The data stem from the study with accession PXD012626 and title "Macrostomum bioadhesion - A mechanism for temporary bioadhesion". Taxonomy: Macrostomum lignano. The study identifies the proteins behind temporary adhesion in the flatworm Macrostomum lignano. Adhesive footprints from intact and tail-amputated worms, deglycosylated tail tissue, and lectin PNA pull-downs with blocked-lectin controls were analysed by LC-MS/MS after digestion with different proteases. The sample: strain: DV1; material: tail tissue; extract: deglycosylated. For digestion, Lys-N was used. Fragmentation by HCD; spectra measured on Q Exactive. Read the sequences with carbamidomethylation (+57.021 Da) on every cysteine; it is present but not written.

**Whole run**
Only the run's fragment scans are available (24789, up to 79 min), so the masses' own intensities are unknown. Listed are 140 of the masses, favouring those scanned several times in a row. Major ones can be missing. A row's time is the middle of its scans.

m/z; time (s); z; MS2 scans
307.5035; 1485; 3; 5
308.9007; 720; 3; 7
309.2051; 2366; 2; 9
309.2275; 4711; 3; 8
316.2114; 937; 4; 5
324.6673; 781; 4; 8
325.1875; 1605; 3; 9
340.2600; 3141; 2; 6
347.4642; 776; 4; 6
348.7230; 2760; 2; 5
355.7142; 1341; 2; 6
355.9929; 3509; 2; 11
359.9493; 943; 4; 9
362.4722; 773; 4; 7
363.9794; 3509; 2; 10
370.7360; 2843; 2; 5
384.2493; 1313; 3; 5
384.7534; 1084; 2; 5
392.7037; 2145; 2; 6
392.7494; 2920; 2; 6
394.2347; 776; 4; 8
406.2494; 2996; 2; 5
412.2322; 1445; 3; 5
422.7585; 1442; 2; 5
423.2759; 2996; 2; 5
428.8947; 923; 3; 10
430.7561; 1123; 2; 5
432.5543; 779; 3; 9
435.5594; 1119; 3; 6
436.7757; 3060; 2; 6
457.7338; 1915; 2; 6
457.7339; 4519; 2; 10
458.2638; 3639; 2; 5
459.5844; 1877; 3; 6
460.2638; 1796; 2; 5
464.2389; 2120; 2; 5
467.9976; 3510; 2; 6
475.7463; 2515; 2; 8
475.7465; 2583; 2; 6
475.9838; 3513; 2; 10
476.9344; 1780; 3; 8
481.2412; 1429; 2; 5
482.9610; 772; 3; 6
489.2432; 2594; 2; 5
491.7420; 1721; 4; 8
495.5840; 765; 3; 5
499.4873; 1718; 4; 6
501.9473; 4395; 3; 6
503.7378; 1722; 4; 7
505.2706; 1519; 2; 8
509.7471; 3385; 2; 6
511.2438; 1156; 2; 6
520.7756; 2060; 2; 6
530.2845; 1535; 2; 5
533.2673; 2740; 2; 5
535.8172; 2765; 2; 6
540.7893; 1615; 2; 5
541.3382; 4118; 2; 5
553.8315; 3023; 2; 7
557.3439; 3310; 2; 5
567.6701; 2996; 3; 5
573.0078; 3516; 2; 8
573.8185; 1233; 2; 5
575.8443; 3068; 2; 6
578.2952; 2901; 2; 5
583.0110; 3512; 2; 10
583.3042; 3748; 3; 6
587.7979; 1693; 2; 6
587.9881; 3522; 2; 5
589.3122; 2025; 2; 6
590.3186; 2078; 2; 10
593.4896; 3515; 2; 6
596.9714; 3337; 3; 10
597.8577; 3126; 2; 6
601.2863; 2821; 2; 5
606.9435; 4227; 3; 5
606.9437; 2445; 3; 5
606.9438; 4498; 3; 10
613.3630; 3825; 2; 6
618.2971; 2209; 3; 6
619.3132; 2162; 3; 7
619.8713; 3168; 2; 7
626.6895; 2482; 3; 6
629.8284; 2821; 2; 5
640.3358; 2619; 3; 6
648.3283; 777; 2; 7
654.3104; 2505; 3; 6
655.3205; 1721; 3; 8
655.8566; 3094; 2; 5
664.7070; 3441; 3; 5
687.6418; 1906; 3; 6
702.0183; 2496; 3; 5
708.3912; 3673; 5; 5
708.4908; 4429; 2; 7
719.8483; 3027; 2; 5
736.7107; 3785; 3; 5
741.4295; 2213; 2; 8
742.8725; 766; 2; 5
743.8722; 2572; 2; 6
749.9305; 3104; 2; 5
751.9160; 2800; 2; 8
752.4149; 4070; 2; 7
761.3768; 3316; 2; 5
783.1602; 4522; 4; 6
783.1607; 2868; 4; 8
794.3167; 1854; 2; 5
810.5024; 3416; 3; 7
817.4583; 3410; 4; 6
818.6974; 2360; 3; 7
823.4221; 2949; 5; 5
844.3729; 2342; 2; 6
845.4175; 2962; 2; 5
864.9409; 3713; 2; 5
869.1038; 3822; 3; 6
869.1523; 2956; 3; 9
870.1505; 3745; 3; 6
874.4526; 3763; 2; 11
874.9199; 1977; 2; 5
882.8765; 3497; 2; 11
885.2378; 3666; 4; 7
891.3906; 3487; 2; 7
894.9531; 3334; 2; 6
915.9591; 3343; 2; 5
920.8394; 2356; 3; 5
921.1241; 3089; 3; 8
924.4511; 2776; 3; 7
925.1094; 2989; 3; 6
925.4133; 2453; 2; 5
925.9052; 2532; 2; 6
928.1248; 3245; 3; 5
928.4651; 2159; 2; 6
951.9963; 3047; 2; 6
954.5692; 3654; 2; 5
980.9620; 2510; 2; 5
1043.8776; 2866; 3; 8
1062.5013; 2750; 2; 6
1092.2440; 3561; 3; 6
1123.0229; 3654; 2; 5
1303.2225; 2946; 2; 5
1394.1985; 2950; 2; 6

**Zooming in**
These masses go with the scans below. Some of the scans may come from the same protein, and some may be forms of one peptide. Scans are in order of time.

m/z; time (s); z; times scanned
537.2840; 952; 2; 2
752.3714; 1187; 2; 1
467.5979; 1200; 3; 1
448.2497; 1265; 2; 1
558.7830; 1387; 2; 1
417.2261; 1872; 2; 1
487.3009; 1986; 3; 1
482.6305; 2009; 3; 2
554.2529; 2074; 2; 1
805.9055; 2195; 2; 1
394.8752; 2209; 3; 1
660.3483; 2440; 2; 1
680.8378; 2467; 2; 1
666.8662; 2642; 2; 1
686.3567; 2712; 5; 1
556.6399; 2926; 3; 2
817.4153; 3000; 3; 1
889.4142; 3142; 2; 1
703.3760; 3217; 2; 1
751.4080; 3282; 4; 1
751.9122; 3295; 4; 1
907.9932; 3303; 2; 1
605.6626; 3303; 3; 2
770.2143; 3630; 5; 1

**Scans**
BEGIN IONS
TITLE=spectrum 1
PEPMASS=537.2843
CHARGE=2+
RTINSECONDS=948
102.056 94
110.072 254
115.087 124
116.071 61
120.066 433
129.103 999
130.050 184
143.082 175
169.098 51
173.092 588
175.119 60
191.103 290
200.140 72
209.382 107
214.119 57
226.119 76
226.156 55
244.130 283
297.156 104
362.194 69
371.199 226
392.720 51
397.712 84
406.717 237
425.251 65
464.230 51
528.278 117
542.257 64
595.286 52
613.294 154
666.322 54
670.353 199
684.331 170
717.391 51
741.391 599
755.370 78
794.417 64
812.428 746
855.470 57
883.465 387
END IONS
Peptide call: KPGAASSAAAAAT
Conf.: 0.99
From: Uncharacterized protein (BOX15_Mlig005713g3, A0A267ERG1)
Matched peaks:
- y1-H2O, 102.06
- internal AA-CO, 115.09
- y1, 120.07
- internal AA, 143.08
- y2-H2O, 173.09
- y2, 191.10
- internal AAA, 214.12
- internal PGA, 226.12
- b2, 226.16
- y3-H2O, 244.13
- internal PGAA, 297.16
- b9-H2O^2, 362.19
- b9^2, 371.20
- b10-H2O^2, 397.71
- b10^2, 406.72
- b5, 425.25
- p-H2O^2, 528.28
- b8, 670.35
- b9, 741.39
- b10-H2O, 794.42
- b10, 812.43
- a11, 855.47
- b11, 883.47

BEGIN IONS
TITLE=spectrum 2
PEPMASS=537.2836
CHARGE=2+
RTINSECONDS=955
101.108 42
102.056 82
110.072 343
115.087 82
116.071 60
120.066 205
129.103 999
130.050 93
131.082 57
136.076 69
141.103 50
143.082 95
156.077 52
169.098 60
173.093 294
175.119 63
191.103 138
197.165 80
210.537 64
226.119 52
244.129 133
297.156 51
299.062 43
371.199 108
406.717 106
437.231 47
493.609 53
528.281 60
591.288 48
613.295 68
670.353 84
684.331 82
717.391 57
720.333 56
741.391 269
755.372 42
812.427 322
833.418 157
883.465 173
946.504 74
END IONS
Same precursor as scan 1 and at about the same time. Recurring here: scan 1's b8, b9, b9^2, b10, b10^2, b11, y1 and y2.
Peptide call: KPGAASSAAAAAT
Conf.: 0.90
From: Uncharacterized protein (BOX15_Mlig005713g3, A0A267ERG1)
Matched peaks:
- a1, 101.11
- y1-H2O, 102.06
- internal AA-CO, 115.09
- y1, 120.07
- internal AA, 143.08
- y2-H2O, 173.09
- y2, 191.10
- internal PGA, 226.12
- y3-H2O, 244.13
- internal PGAA, 297.16
- b9^2, 371.20
- b10^2, 406.72
- p-H2O^2, 528.28
- b8, 670.35
- b9, 741.39
- b10, 812.43
- b11, 883.47
Probable second peptide in the scan: KIIESYGHK/2 at m/z 537.80, with y5 591.29, y6 720.33, y7 833.42, y8 946.50

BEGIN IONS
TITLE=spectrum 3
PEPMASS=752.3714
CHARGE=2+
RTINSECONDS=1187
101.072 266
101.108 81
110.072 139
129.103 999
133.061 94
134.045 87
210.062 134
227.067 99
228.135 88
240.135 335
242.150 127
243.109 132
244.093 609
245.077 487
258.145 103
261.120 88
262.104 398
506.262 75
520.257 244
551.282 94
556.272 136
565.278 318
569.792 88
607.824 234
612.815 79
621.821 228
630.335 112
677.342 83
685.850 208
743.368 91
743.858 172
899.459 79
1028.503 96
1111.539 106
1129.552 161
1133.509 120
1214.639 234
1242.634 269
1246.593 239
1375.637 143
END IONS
Peptide call: KEIQERDETIQD
Conf.: 0.99
From: WD_REPEATS_REGION domain-containing protein (A0A1I8GKQ9)
Matched peaks:
- immonium Q, 101.07
- a1, 101.11
- y1, 134.05
- b2-H2O, 240.14
- internal IQ, 242.15
- y2-H2O, 244.09
- y2-NH3, 245.08
- b2, 258.15
- y2, 262.10
- b9-H2O^2, 556.27
- b9^2, 565.28
- b10-H2O^2, 612.82
- b10^2, 621.82
- b11-NH3^2, 677.34
- b11^2, 685.85
- p-H2O^2, 743.37
- p-NH3^2, 743.86
- b7, 899.46
- b8, 1028.50
- b9-H2O, 1111.54
- b9, 1129.55
- y9, 1133.51
- a10, 1214.64
- b10, 1242.63
- y10, 1246.59
- y11, 1375.64

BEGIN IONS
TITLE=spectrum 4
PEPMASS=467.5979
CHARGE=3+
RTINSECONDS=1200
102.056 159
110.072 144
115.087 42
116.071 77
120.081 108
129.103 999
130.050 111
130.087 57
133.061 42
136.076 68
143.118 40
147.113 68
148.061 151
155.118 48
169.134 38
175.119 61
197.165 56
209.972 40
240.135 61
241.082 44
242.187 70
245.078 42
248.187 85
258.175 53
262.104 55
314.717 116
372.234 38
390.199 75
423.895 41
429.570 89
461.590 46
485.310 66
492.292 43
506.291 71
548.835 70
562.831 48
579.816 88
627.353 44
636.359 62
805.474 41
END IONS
Peptide call: KLKAVENDLKNE
Conf.: 0.90
From: WD_REPEATS_REGION domain-containing protein (A0A1I8GKQ9)
Matched peaks:
- immonium E, 102.06
- y1-H2O, 130.05
- y1, 148.06
- b2, 242.19
- y2-NH3, 245.08
- y2, 262.10
- y3, 390.20
- p-H2O^3, 461.59
- b9^2, 506.29

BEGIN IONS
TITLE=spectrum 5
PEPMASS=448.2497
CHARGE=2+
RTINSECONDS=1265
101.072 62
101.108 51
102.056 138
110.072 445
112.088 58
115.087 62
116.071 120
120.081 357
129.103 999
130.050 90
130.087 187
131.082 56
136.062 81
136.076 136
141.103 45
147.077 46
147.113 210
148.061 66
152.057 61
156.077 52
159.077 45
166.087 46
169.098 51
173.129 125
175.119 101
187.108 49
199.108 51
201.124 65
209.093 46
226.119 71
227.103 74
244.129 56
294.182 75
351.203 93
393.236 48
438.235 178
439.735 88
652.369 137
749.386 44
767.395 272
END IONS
Peptide call: KDTISGFK
Conf.: 0.99
From: Uncharacterized protein (BOX15_Mlig005713g3, A0A267ERG1)
Matched peaks:
- a1, 101.11
- immonium F, 120.08
- y1-H2O, 129.10
- y1-NH3, 130.09
- y1, 147.11
- b2-H2O, 226.12
- b2-NH3, 227.10
- b2, 244.13
- y2, 294.18
- y3, 351.20
- y4, 438.24
- p-NH3^2, 439.74
- y6, 652.37
- b7, 749.39
- y7, 767.40

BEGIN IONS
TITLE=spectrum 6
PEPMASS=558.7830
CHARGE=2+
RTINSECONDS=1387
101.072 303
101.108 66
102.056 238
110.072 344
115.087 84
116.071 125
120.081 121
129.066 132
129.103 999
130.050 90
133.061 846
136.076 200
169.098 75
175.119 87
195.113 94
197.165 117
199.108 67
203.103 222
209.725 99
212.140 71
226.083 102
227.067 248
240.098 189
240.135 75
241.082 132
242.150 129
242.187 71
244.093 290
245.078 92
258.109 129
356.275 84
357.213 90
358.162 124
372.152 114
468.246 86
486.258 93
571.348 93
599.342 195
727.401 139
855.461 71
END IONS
Peptide call: KLDELQQEN
Conf.: 0.99
From: Coiled-coil domain-containing protein 151 (A0A1I8IHX6)
Matched peaks:
- immonium Q, 101.07
- a1, 101.11
- immonium E, 102.06
- y1, 133.06
- b2, 242.19
- y2-H2O, 244.09
- y2-NH3, 245.08
- b3, 357.21
- internal LDE, 358.16
- y3-H2O, 372.15
- b4-H2O, 468.25
- b4, 486.26
- a5, 571.35
- b5, 599.34
- b6, 727.40
- b7, 855.46

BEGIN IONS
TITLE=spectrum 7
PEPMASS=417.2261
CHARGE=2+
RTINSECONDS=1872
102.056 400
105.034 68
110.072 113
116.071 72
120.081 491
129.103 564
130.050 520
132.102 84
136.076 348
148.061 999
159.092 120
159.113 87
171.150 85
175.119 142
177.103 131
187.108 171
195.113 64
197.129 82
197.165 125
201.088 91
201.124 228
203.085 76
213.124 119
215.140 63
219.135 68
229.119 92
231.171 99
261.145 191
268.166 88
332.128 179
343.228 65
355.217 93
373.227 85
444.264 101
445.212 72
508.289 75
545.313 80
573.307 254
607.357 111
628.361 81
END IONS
Peptide call: KLMAELE
Conf.: 0.85
Also possible: something unlisted (confidence 0.15)
From: Coiled-coil domain-containing protein 151 (A0A1I8IHX6)
Matched peaks:
- immonium E, 102.06
- y1-H2O, 130.05
- y1, 148.06
- y2, 261.15
- internal MAE, 332.13
- b3-H2O, 355.22
- b3, 373.23
- b4, 444.26
- internal LMAE, 445.21
- a5, 545.31
- b5, 573.31

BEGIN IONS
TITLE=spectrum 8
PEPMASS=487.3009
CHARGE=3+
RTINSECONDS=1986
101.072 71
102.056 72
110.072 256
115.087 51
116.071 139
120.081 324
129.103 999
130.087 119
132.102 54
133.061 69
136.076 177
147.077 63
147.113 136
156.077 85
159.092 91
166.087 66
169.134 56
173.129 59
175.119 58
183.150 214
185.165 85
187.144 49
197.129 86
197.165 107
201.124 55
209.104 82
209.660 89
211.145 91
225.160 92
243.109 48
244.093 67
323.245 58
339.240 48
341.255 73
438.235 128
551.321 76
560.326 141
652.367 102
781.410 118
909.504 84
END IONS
Peptide call: KLVPLKETISGFK
Conf.: 0.99
From: a variant or close relative of Uncharacterized protein (BOX15_Mlig005713g3, A0A267ERG1)
Matched peaks:
- immonium E, 102.06
- immonium F, 120.08
- y1-H2O, 129.10
- y1-NH3, 130.09
- y1, 147.11
- b4-NH3^2, 211.15
- b2-NH3, 225.16
- b3-H2O, 323.25
- internal PLK, 339.24
- b3, 341.26
- y4, 438.24
- y5, 551.32
- y10^2, 560.33
- y6, 652.37
- y7, 781.41
- y8, 909.50

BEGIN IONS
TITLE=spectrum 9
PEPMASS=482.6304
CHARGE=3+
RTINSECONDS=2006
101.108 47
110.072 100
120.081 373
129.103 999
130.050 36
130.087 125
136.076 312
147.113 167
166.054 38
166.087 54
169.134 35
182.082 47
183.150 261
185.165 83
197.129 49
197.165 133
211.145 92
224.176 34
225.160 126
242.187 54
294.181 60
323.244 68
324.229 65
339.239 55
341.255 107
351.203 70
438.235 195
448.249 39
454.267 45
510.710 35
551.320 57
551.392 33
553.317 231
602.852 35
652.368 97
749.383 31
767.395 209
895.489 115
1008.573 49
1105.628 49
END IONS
Against scan 5, the neutral mass is about 550.38 Da heavier. Recurring here: that scan's y1, y2, y3, y4, y6 and y7.
Peptide call: KLVPLKDTISGFK
Conf.: 0.99
From: Uncharacterized protein (BOX15_Mlig005713g3, A0A267ERG1)
Matched peaks:
- a1, 101.11
- immonium F, 120.08
- y1-H2O, 129.10
- y1-NH3, 130.09
- y1, 147.11
- internal VP-CO, 169.13
- internal VP, 197.13
- b4-NH3^2, 211.15
- b2-H2O, 224.18
- b2-NH3, 225.16
- b2, 242.19
- y2, 294.18
- b3-H2O, 323.24
- b3-NH3, 324.23
- internal PLK, 339.24
- b3, 341.26
- y3, 351.20
- y4, 438.24
- y8^2, 448.25
- internal PLKD, 454.27
- y5, 551.32
- b5, 551.39
- y10^2, 553.32
- y11^2, 602.85
- y6, 652.37
- y7-H2O, 749.38
- y7, 767.40
- y8, 895.49
- y9, 1008.57
- y10, 1105.63

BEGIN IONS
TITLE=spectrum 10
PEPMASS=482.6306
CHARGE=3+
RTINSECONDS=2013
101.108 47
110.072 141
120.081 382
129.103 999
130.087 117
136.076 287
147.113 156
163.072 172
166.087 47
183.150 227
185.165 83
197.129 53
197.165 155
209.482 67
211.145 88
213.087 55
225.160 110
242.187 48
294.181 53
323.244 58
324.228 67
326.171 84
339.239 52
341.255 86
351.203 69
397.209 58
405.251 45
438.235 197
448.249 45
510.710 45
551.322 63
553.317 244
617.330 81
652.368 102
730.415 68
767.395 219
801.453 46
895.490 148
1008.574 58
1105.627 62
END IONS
Same precursor as scan 9 and at about the same time. The peaks in common include scan 9's y5, y6, y7, y8, y8^2, y9, y10 and y10^2.
Peptide call: KLVPLKDTISGFK
Conf.: 0.99
From: Uncharacterized protein (BOX15_Mlig005713g3, A0A267ERG1)
Matched peaks:
- a1, 101.11
- immonium F, 120.08
- y1-H2O, 129.10
- y1-NH3, 130.09
- y1, 147.11
- internal VP, 197.13
- b4-NH3^2, 211.15
- b2-NH3, 225.16
- b2, 242.19
- y2, 294.18
- b3-H2O, 323.24
- b3-NH3, 324.23
- internal PLK, 339.24
- b3, 341.26
- y3, 351.20
- y4, 438.24
- y8^2, 448.25
- y5, 551.32
- y10^2, 553.32
- y6, 652.37
- y7, 767.40
- y8, 895.49
- y9, 1008.57
- y10, 1105.63

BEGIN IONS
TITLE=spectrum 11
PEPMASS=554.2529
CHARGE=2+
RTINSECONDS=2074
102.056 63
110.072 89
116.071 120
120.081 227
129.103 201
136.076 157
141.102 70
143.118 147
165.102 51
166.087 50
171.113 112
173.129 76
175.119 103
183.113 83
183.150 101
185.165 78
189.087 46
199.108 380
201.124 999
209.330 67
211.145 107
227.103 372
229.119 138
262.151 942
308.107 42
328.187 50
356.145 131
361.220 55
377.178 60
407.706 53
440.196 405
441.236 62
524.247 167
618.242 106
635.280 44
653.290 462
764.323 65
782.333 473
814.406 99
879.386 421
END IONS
Peptide call: DLPEEFDSR
Conf.: 0.99
From: Cathepsin B-like cysteine proteinase (A0A1I8GDM9)
Matched peaks:
- immonium E, 102.06
- immonium F, 120.08
- y1, 175.12
- internal LP-CO, 183.15
- internal PE-CO, 199.11
- a2, 201.12
- internal LP, 211.15
- internal PE, 227.10
- b2, 229.12
- y2, 262.15
- internal PEE, 356.15
- y3, 377.18
- y7^2, 440.20
- y4, 524.25
- internal PEEFD, 618.24
- y5-H2O, 635.28
- y5, 653.29
- y6-H2O, 764.32
- y6, 782.33
- y7, 879.39

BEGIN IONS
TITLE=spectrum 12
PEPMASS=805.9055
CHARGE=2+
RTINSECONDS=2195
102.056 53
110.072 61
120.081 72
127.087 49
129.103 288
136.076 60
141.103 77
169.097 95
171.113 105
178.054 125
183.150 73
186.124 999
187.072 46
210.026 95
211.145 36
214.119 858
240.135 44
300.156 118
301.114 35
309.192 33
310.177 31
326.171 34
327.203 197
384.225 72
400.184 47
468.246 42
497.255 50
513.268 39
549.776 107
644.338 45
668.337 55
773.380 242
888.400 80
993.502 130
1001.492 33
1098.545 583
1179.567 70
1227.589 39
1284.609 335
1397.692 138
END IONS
Peptide call: NVIGEPIDERGPIDS
Conf.: 0.99
From: Uncharacterized protein (BOX15_Mlig005713g3, A0A267ERG1)
Matched peaks:
- immonium E, 102.06
- internal IG, 171.11
- internal PI-CO, 183.15
- a2, 186.12
- internal GE, 187.07
- internal PI, 211.15
- b2, 214.12
- internal IGE, 300.16
- b3-H2O, 309.19
- b3-NH3, 310.18
- internal PID, 326.17
- b3, 327.20
- b4, 384.23
- b5, 513.27
- y10^2, 549.78
- y6, 644.34
- internal PIDERG, 668.34
- y7, 773.38
- y8, 888.40
- y9, 1001.49
- y10, 1098.55
- y11, 1227.59
- y12, 1284.61
- y13, 1397.69

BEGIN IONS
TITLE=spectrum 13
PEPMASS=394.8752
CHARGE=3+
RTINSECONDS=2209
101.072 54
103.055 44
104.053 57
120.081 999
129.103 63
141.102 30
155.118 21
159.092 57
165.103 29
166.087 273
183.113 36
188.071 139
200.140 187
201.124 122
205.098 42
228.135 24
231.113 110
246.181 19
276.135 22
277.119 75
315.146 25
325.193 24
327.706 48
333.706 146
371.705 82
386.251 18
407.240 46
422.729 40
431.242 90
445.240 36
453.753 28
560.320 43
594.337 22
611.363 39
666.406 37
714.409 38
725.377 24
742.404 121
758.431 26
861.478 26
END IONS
Peptide call: KTRPAGMFQF
Conf.: 0.99
From: Glutathione transferase (BOX15_Mlig024113g1, A0A267ELD5)
Matched peaks:
- immonium Q, 101.07
- immonium M, 104.05
- immonium F, 120.08
- y1, 166.09
- y2-H2O, 276.14
- y2-NH3, 277.12
- b7^2, 371.71
- b3, 386.25
- b8^2, 445.24
- b6-NH3, 594.34
- b6, 611.36
- a7, 714.41
- b7-NH3, 725.38
- b7, 742.40

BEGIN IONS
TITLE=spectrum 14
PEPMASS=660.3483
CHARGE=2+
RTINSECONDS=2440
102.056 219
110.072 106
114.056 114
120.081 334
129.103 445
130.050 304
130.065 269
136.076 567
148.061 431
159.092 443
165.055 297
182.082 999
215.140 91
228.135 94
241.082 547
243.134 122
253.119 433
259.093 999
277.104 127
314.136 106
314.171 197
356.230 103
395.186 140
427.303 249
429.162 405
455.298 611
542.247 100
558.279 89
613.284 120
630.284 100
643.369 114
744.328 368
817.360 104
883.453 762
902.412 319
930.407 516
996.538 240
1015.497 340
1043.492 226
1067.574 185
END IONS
Peptide call: KGGLVPTDDLAAY
Conf.: 0.99
From: Glutathione transferase (BOX15_Mlig024113g1, A0A267ELD5)
Matched peaks:
- immonium Y, 136.08
- y1, 182.08
- internal GGL, 228.14
- y2, 253.12
- internal PTD, 314.14
- b4, 356.23
- a5, 427.30
- internal PTDD, 429.16
- b5, 455.30
- internal PTDDL, 542.25
- internal PTDDLA, 613.28
- b9, 883.45
- b10, 996.54
- b11, 1067.57

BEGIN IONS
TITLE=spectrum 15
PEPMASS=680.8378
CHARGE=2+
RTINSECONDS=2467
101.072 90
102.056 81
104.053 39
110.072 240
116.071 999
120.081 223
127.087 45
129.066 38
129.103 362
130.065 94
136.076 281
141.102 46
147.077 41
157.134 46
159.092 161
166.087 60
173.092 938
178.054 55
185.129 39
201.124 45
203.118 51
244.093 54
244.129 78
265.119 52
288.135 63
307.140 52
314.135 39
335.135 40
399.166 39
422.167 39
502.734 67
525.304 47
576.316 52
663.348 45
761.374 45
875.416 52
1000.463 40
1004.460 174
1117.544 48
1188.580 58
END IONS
Peptide call: KGFQNWNELAGP
Conf.: 0.99
From: Glutathione transferase (BOX15_Mlig024113g1, A0A267ELD5)
Matched peaks:
- immonium Q, 101.07
- immonium E, 102.06
- y1, 116.07
- immonium F, 120.08
- internal AG, 129.07
- internal LA-CO, 157.13
- immonium W, 159.09
- y2, 173.09
- internal LA, 185.13
- internal NE, 244.09
- y3, 244.13
- b8^2, 502.73
- b6, 761.37
- b7, 875.42
- b8, 1004.46
- b9, 1117.54
- b10, 1188.58

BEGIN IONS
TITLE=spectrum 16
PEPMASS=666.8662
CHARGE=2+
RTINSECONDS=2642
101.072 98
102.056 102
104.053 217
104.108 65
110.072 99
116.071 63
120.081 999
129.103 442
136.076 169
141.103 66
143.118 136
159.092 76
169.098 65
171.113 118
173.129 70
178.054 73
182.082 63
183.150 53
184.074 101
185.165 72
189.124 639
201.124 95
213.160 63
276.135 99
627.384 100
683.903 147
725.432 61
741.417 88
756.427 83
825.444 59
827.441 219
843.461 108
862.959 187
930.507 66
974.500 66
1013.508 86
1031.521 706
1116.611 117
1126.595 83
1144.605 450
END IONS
Peptide call: KSLQGLESMGLVA
Conf.: 0.99
From: Small ribosomal subunit protein eS19 (A0A1I8GDP5)
Matched peaks:
- immonium Q, 101.07
- immonium E, 102.06
- immonium M, 104.05
- y2-H2O, 171.11
- y2, 189.12
- b6, 627.38
- b7, 756.43
- b8-H2O, 825.44
- b8, 843.46
- b9, 974.50
- b10-H2O, 1013.51
- b10, 1031.52
- a11, 1116.61
- b11-H2O, 1126.60
- b11, 1144.61

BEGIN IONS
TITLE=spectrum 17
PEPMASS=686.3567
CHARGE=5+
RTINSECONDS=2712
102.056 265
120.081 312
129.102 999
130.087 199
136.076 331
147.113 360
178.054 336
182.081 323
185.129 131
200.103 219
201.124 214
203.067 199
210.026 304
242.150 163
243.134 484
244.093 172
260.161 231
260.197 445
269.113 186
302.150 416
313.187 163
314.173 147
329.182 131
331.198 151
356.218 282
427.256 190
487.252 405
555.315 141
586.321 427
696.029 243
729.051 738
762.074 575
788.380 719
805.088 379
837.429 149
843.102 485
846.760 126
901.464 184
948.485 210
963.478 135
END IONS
Peptide call: KEATGVSDLNEVVIRFENQGSTREHLEELK
Conf.: 0.90
From: Coiled-coil domain-containing protein 151 (A0A1I8IHX6)
Matched peaks:
- immonium E, 102.06
- immonium F, 120.08
- y1-H2O, 129.10
- y1-NH3, 130.09
- y1, 147.11
- internal SD, 203.07
- internal LE, 243.13
- internal NE, 244.09
- y2, 260.20
- b3, 329.18
- b5, 487.25
- b6, 586.32
- y17^3, 696.03
- y18^3, 729.05
- y19^3, 762.07
- b8, 788.38
- y20^3, 805.09
- y21^3, 843.10
- b9, 901.46

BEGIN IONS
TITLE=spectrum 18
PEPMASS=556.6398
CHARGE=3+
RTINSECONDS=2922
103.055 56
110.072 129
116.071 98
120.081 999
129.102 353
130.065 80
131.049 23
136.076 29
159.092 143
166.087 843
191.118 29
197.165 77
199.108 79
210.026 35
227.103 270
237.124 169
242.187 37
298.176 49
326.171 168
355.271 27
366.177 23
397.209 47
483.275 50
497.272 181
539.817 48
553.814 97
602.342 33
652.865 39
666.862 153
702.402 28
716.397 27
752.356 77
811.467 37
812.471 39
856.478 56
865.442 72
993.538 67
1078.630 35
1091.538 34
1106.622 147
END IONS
Peptide call: KILSGELDHLPEVAF
Conf.: 0.99
From: Uncharacterized protein (BOX15_Mlig005713g3, A0A267ERG1)
Matched peaks:
- immonium H, 110.07
- immonium F, 120.08
- y1, 166.09
- internal PE-CO, 199.11
- internal PE, 227.10
- y2, 237.12
- b2, 242.19
- internal PEV, 326.17
- b3, 355.27
- internal LDH, 366.18
- internal PEVA, 397.21
- b9^2, 497.27
- b10^2, 553.81
- b11^2, 602.34
- b12^2, 666.86
- b13^2, 716.40
- b8, 856.48
- b9, 993.54
- a10, 1078.63
- b10, 1106.62

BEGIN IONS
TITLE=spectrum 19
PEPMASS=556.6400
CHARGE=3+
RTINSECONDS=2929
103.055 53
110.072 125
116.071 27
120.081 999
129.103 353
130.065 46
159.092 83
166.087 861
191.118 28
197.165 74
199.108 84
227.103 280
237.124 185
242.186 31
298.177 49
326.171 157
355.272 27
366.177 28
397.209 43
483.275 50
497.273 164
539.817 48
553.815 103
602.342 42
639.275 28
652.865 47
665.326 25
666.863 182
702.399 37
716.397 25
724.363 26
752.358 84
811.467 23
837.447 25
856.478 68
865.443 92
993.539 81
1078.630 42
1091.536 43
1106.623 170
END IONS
Same precursor as scan 18 and at about the same time. Shared peaks include scan 18's b9^2, b10, b10^2, b11^2, b12^2, b13^2, y1 and y2.
Peptide call: KILSGELDHLPEVAF
Conf.: 0.99
From: Uncharacterized protein (BOX15_Mlig005713g3, A0A267ERG1)
Matched peaks:
- immonium H, 110.07
- immonium F, 120.08
- y1, 166.09
- internal PE-CO, 199.11
- internal PE, 227.10
- y2, 237.12
- b2, 242.19
- internal PEV, 326.17
- b3, 355.27
- internal LDH, 366.18
- internal PEVA, 397.21
- b9^2, 497.27
- b10^2, 553.82
- b11^2, 602.34
- b12^2, 666.86
- b13^2, 716.40
- b8, 856.48
- b9, 993.54
- a10, 1078.63
- b10, 1106.62

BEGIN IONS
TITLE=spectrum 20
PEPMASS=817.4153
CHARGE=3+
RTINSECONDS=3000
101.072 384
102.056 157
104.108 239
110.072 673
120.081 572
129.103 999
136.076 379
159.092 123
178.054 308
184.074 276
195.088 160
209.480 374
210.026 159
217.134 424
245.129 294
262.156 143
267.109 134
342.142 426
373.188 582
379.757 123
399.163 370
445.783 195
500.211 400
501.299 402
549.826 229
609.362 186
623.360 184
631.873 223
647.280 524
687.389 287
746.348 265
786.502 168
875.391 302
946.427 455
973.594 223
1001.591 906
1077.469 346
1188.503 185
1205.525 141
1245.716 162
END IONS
Peptide call: KIQRFLSQPFQMAEVFTGHEG
Conf.: 0.99
From: Uncharacterized protein (BOX15_Mlig005713g3, A0A267ERG1)
Matched peaks:
- immonium Q, 101.07
- immonium E, 102.06
- immonium H, 110.07
- immonium F, 120.08
- internal GH, 195.09
- internal PF-CO, 217.13
- internal PF, 245.13
- internal HE, 267.11
- y3, 342.14
- internal QPF, 373.19
- y4, 399.16
- y5, 500.21
- b8^2, 501.30
- b9^2, 549.83
- b10^2, 623.36
- y6, 647.28
- b11^2, 687.39
- y7, 746.35
- b6, 786.50
- y8, 875.39
- y9, 946.43
- a8, 973.59
- b8, 1001.59
- y10, 1077.47
- y11-NH3, 1188.50
- y11, 1205.53
- b10, 1245.72

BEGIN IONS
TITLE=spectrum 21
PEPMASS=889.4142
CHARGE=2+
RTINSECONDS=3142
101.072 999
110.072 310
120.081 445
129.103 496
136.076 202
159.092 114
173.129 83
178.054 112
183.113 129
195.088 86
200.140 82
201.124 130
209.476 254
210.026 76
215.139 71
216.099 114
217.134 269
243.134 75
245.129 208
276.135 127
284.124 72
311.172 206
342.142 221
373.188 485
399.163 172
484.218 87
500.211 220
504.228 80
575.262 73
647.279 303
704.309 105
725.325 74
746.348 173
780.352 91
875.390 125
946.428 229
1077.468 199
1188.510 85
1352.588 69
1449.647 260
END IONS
Against scan 20, this peptide measures about 672.41 Da lighter. Recurring here: that scan's y3, y4, y5, y6, y7, y8, y9 and y10.
Peptide call: LSQPFQMAEVFTGHEG
Conf.: 0.99
From: Uncharacterized protein (BOX15_Mlig005713g3, A0A267ERG1)
Matched peaks:
- immonium Q, 101.07
- immonium H, 110.07
- immonium F, 120.08
- a2, 173.13
- b2-H2O, 183.11
- internal GH, 195.09
- b2, 201.12
- internal SQ, 216.10
- internal PF-CO, 217.13
- internal PF, 245.13
- internal FQ, 276.14
- b3-H2O, 311.17
- y3, 342.14
- internal QPF, 373.19
- y4, 399.16
- y5, 500.21
- internal PFQM, 504.23
- internal PFQMA, 575.26
- y6, 647.28
- internal PFQMAE, 704.31
- y13^2, 725.33
- y7, 746.35
- y14-H2O^2, 780.35
- y8, 875.39
- y9, 946.43
- y10, 1077.47
- y11-NH3, 1188.51
- y12, 1352.59
- y13, 1449.65

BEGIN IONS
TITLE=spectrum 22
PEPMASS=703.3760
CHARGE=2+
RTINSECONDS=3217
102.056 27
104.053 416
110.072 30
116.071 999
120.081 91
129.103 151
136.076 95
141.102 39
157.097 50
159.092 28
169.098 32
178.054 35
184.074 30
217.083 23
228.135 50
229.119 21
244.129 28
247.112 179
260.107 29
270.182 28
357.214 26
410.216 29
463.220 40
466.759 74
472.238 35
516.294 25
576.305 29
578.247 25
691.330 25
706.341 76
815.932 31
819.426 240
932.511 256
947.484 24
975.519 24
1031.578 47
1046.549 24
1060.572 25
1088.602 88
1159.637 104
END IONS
Peptide call: none found

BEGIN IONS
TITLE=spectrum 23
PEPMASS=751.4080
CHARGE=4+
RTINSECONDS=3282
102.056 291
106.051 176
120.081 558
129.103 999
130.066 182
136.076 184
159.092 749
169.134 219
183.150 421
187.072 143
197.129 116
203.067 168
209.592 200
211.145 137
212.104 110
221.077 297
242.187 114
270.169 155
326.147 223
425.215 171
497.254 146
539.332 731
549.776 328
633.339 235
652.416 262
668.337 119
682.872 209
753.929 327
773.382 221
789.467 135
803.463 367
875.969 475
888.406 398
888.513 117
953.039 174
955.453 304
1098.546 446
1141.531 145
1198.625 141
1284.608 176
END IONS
Compared with scan 12, this peptide measures about 1391.81 Da heavier. Shared peaks include that scan's y7, y8, y10, y10^2 and y12.
Peptide call: KIPVGPETLGRIMNVIGEPIDERGPIDS
Conf.: 0.90
From: Uncharacterized protein (BOX15_Mlig005713g3, A0A267ERG1)
Matched peaks:
- immonium E, 102.06
- y1, 106.05
- y2-H2O, 203.07
- b4-NH3^2, 211.15
- y2, 221.08
- b2, 242.19
- y10^2, 549.78
- internal PIDERG, 668.34
- b14^2, 753.93
- y7, 773.38
- b15^2, 803.46
- y8, 888.41
- b17^2, 888.51
- b18^2, 953.04
- y10, 1098.55
- y12, 1284.61
Probable second peptide in the scan: KNSSYFVEWIPNNVKTAVCDIPPRGL/4 at m/z 751.89, with y5 539.33, y6 652.42, b8 955.45, b9 1141.53, y11 1198.63

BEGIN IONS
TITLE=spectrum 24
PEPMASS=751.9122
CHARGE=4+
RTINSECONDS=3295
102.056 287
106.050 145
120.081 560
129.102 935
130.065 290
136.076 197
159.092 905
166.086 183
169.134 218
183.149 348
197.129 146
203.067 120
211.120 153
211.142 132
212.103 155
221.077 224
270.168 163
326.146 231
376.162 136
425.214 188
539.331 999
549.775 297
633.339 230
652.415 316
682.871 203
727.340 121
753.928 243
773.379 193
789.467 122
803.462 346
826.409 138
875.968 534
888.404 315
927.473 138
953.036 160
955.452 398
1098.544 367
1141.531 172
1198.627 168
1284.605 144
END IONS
Peptide call: KIPVGPETLGRIMNVIGEPIDERGPIDS at M+2
Conf.: 0.90
From: Uncharacterized protein (BOX15_Mlig005713g3, A0A267ERG1)
Matched peaks:
- immonium E, 102.06
- y1, 106.05
- y2-H2O, 203.07
- b4-NH3^2, 211.14
- y2, 221.08
- y10^2, 549.78
- b14^2, 753.93
- y7, 773.38
- b15^2, 803.46
- y8, 888.40
- b18^2, 953.04
- y10, 1098.54
- y12, 1284.61

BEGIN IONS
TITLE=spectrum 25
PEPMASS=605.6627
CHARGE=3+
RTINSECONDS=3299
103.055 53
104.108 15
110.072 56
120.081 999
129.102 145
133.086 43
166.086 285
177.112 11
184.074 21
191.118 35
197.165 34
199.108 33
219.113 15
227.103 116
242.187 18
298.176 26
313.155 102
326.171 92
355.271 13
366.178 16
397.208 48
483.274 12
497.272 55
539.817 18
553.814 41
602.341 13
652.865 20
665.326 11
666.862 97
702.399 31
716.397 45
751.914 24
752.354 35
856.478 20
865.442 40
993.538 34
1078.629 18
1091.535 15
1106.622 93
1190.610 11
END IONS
Against scan 19, the neutral mass is about 147.07 Da heavier. The peaks in common include scan 19's b9, b9^2, b10, b10^2, b11^2, b12^2, b13^2 and y1.
Peptide call: KILSGELDHLPEVAFF
Conf.: 0.99
From: Uncharacterized protein (BOX15_Mlig005713g3, A0A267ERG1)
Matched peaks:
- immonium H, 110.07
- immonium F, 120.08
- y1, 166.09
- internal AF-CO, 191.12
- internal PE-CO, 199.11
- internal AF, 219.11
- internal PE, 227.10
- b2, 242.19
- y2, 313.16
- internal PEV, 326.17
- b3, 355.27
- internal LDH, 366.18
- internal PEVA, 397.21
- b9^2, 497.27
- b10^2, 553.81
- b11^2, 602.34
- b12^2, 666.86
- b13^2, 716.40
- b14^2, 751.91
- b8, 856.48
- b9, 993.54
- a10, 1078.63
- b10, 1106.62

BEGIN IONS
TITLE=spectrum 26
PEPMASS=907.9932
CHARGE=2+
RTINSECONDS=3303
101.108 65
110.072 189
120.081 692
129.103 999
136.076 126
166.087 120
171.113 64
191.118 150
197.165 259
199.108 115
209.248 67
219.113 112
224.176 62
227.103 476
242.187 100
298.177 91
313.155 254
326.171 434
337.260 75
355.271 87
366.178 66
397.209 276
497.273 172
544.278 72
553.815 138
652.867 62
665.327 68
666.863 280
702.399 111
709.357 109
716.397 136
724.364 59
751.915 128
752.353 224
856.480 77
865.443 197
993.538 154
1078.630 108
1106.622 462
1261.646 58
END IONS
Same neutral mass as scan 25, at another charge and at about the same time. Shared peaks include that scan's b9^2, b10, b10^2, b12^2, b13^2, b14^2, y1 and y2.
Peptide call: KILSGELDHLPEVAFF
Conf.: 0.99
From: Uncharacterized protein (BOX15_Mlig005713g3, A0A267ERG1)
Matched peaks:
- a1, 101.11
- immonium H, 110.07
- immonium F, 120.08
- y1, 166.09
- internal VA, 171.11
- internal AF-CO, 191.12
- internal PE-CO, 199.11
- internal AF, 219.11
- b2-H2O, 224.18
- internal PE, 227.10
- b2, 242.19
- y2, 313.16
- internal PEV, 326.17
- b3-H2O, 337.26
- b3, 355.27
- internal LDH, 366.18
- internal PEVA, 397.21
- b9^2, 497.27
- internal PEVAF, 544.28
- b10^2, 553.82
- b12^2, 666.86
- y6, 709.36
- b13^2, 716.40
- b14^2, 751.92
- b8, 856.48
- b9, 993.54
- a10, 1078.63
- b10, 1106.62

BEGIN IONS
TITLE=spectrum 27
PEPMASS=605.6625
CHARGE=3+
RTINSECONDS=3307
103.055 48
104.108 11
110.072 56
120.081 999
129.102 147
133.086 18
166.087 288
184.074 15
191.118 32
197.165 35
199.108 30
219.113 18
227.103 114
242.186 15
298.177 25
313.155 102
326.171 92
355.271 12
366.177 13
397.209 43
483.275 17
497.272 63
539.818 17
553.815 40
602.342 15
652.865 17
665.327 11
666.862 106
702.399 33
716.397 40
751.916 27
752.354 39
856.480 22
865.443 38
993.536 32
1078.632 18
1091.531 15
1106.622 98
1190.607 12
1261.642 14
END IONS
Same precursor as scan 25 and at about the same time. Shared peaks include scan 25's b10, b10^2, b11^2, b12^2, b13^2, b14^2, y1 and y2.
Peptide call: KILSGELDHLPEVAFF
Conf.: 0.99
From: Uncharacterized protein (BOX15_Mlig005713g3, A0A267ERG1)
Matched peaks:
- immonium H, 110.07
- immonium F, 120.08
- y1, 166.09
- internal AF-CO, 191.12
- internal PE-CO, 199.11
- internal AF, 219.11
- internal PE, 227.10
- b2, 242.19
- y2, 313.16
- internal PEV, 326.17
- b3, 355.27
- internal LDH, 366.18
- internal PEVA, 397.21
- b9^2, 497.27
- b10^2, 553.82
- b11^2, 602.34
- b12^2, 666.86
- b13^2, 716.40
- b14^2, 751.92
- b8, 856.48
- b9, 993.54
- a10, 1078.63
- b10, 1106.62

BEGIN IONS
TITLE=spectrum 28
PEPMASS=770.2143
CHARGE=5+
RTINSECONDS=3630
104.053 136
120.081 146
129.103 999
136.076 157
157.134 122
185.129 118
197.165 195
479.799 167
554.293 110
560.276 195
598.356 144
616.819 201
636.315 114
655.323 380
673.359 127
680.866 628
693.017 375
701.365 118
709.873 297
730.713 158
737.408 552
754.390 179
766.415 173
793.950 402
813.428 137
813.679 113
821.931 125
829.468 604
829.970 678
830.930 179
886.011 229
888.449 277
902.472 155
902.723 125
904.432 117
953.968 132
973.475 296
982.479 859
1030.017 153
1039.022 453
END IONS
Peptide call: KILQDYRSLQDIIAILGMDELSEEDRLTVSRAR
Conf.: 0.90
From: Uncharacterized protein (BOX15_Mlig005713g3, A0A267ERG1)
Matched peaks:
- immonium M, 104.05
- immonium Y, 136.08
- internal IA-CO, 157.13
- internal IA, 185.13
- y8^2, 479.80
- y14^3, 554.29
- b5, 598.36
- y16^3, 636.32
- y17^3, 655.32
- b11^2, 680.87
- y18^3, 693.02
- y12-NH3^2, 701.37
- y12^2, 709.87
- y19^3, 730.71
- b12^2, 737.41
- y20^3, 754.39
- y13^2, 766.42
- b13^2, 793.95
- y14-H2O^2, 821.93
- b14^2, 829.47
- b14^2 M+1, 829.97
- y14^2, 830.93
- b15^2, 886.01
- y15^2, 888.45
- y16^2, 953.97
- y17-H2O^2, 973.48
- y17^2, 982.48
- y18-H2O^2, 1030.02
- y18^2, 1039.02

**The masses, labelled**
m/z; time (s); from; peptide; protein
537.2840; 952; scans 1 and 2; KPGAASSAAAAAT; Uncharacterized protein (A0A267ERG1)
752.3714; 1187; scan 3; KEIQERDETIQD; WD_REPEATS_REGION domain-containing protein (A0A1I8GKQ9)
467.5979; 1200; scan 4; KLKAVENDLKNE; WD_REPEATS_REGION domain-containing protein (A0A1I8GKQ9)
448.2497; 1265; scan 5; KDTISGFK; Uncharacterized protein (A0A267ERG1)
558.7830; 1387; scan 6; KLDELQQEN; Coiled-coil domain-containing protein 151 (A0A1I8IHX6)
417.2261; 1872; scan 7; KLMAELE; Coiled-coil domain-containing protein 151 (A0A1I8IHX6)
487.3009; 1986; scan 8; KLVPLKETISGFK; a variant or close relative of Uncharacterized protein (A0A267ERG1)
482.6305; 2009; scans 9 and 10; KLVPLKDTISGFK; Uncharacterized protein (A0A267ERG1)
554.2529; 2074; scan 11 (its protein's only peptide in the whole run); DLPEEFDSR; Cathepsin B-like cysteine proteinase (A0A1I8GDM9) (rests on one peptide)
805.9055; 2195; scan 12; NVIGEPIDERGPIDS; Uncharacterized protein (A0A267ERG1)
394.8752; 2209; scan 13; KTRPAGMFQF; Glutathione transferase (A0A267ELD5)
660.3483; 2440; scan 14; KGGLVPTDDLAAY; Glutathione transferase (A0A267ELD5)
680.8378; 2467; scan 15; KGFQNWNELAGP; Glutathione transferase (A0A267ELD5)
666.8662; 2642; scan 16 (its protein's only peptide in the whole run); KSLQGLESMGLVA; Small ribosomal subunit protein eS19 (A0A1I8GDP5) (rests on one peptide)
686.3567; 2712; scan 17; KEATGVSDLNEVVIRFENQGSTREHLEELK; Coiled-coil domain-containing protein 151 (A0A1I8IHX6)
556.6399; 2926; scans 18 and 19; KILSGELDHLPEVAF; Uncharacterized protein (A0A267ERG1)
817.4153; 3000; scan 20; KIQRFLSQPFQMAEVFTGHEG; Uncharacterized protein (A0A267ERG1)
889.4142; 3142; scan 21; LSQPFQMAEVFTGHEG; Uncharacterized protein (A0A267ERG1)
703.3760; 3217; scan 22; unknown; -
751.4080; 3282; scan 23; KIPVGPETLGRIMNVIGEPIDERGPIDS; Uncharacterized protein (A0A267ERG1)
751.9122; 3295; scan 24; KIPVGPETLGRIMNVIGEPIDERGPIDS at M+2; Uncharacterized protein (A0A267ERG1)
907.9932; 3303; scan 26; KILSGELDHLPEVAFF; Uncharacterized protein (A0A267ERG1)
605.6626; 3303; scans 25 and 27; KILSGELDHLPEVAFF; Uncharacterized protein (A0A267ERG1)
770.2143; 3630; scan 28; KILQDYRSLQDIIAILGMDELSEEDRLTVSRAR; Uncharacterized protein (A0A267ERG1)

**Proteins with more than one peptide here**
- Scans 1, 2, 5, 8, 9, 10, 12, 18, 19, 20, 21, 23, 24, 25, 26, 27 and 28: 11 peptides of Uncharacterized protein (BOX15_Mlig005713g3, A0A267ERG1) or of its close relatives.
- Scans 3 and 4: 2 peptides of WD_REPEATS_REGION domain-containing protein (A0A1I8GKQ9). These scans cover residues 926-937 and 1011-1022 of its 1351 residues.
- Scans 6, 7 and 17: 3 peptides of Coiled-coil domain-containing protein 151 (A0A1I8IHX6). These scans cover residues 117-125, 302-331 and 448-454 of its 539 residues.
- Scans 13, 14 and 15: 3 peptides of Glutathione transferase (BOX15_Mlig024113g1, A0A267ELD5). These scans cover residues 145-157, 188-199 and 270-279 of its 279 residues.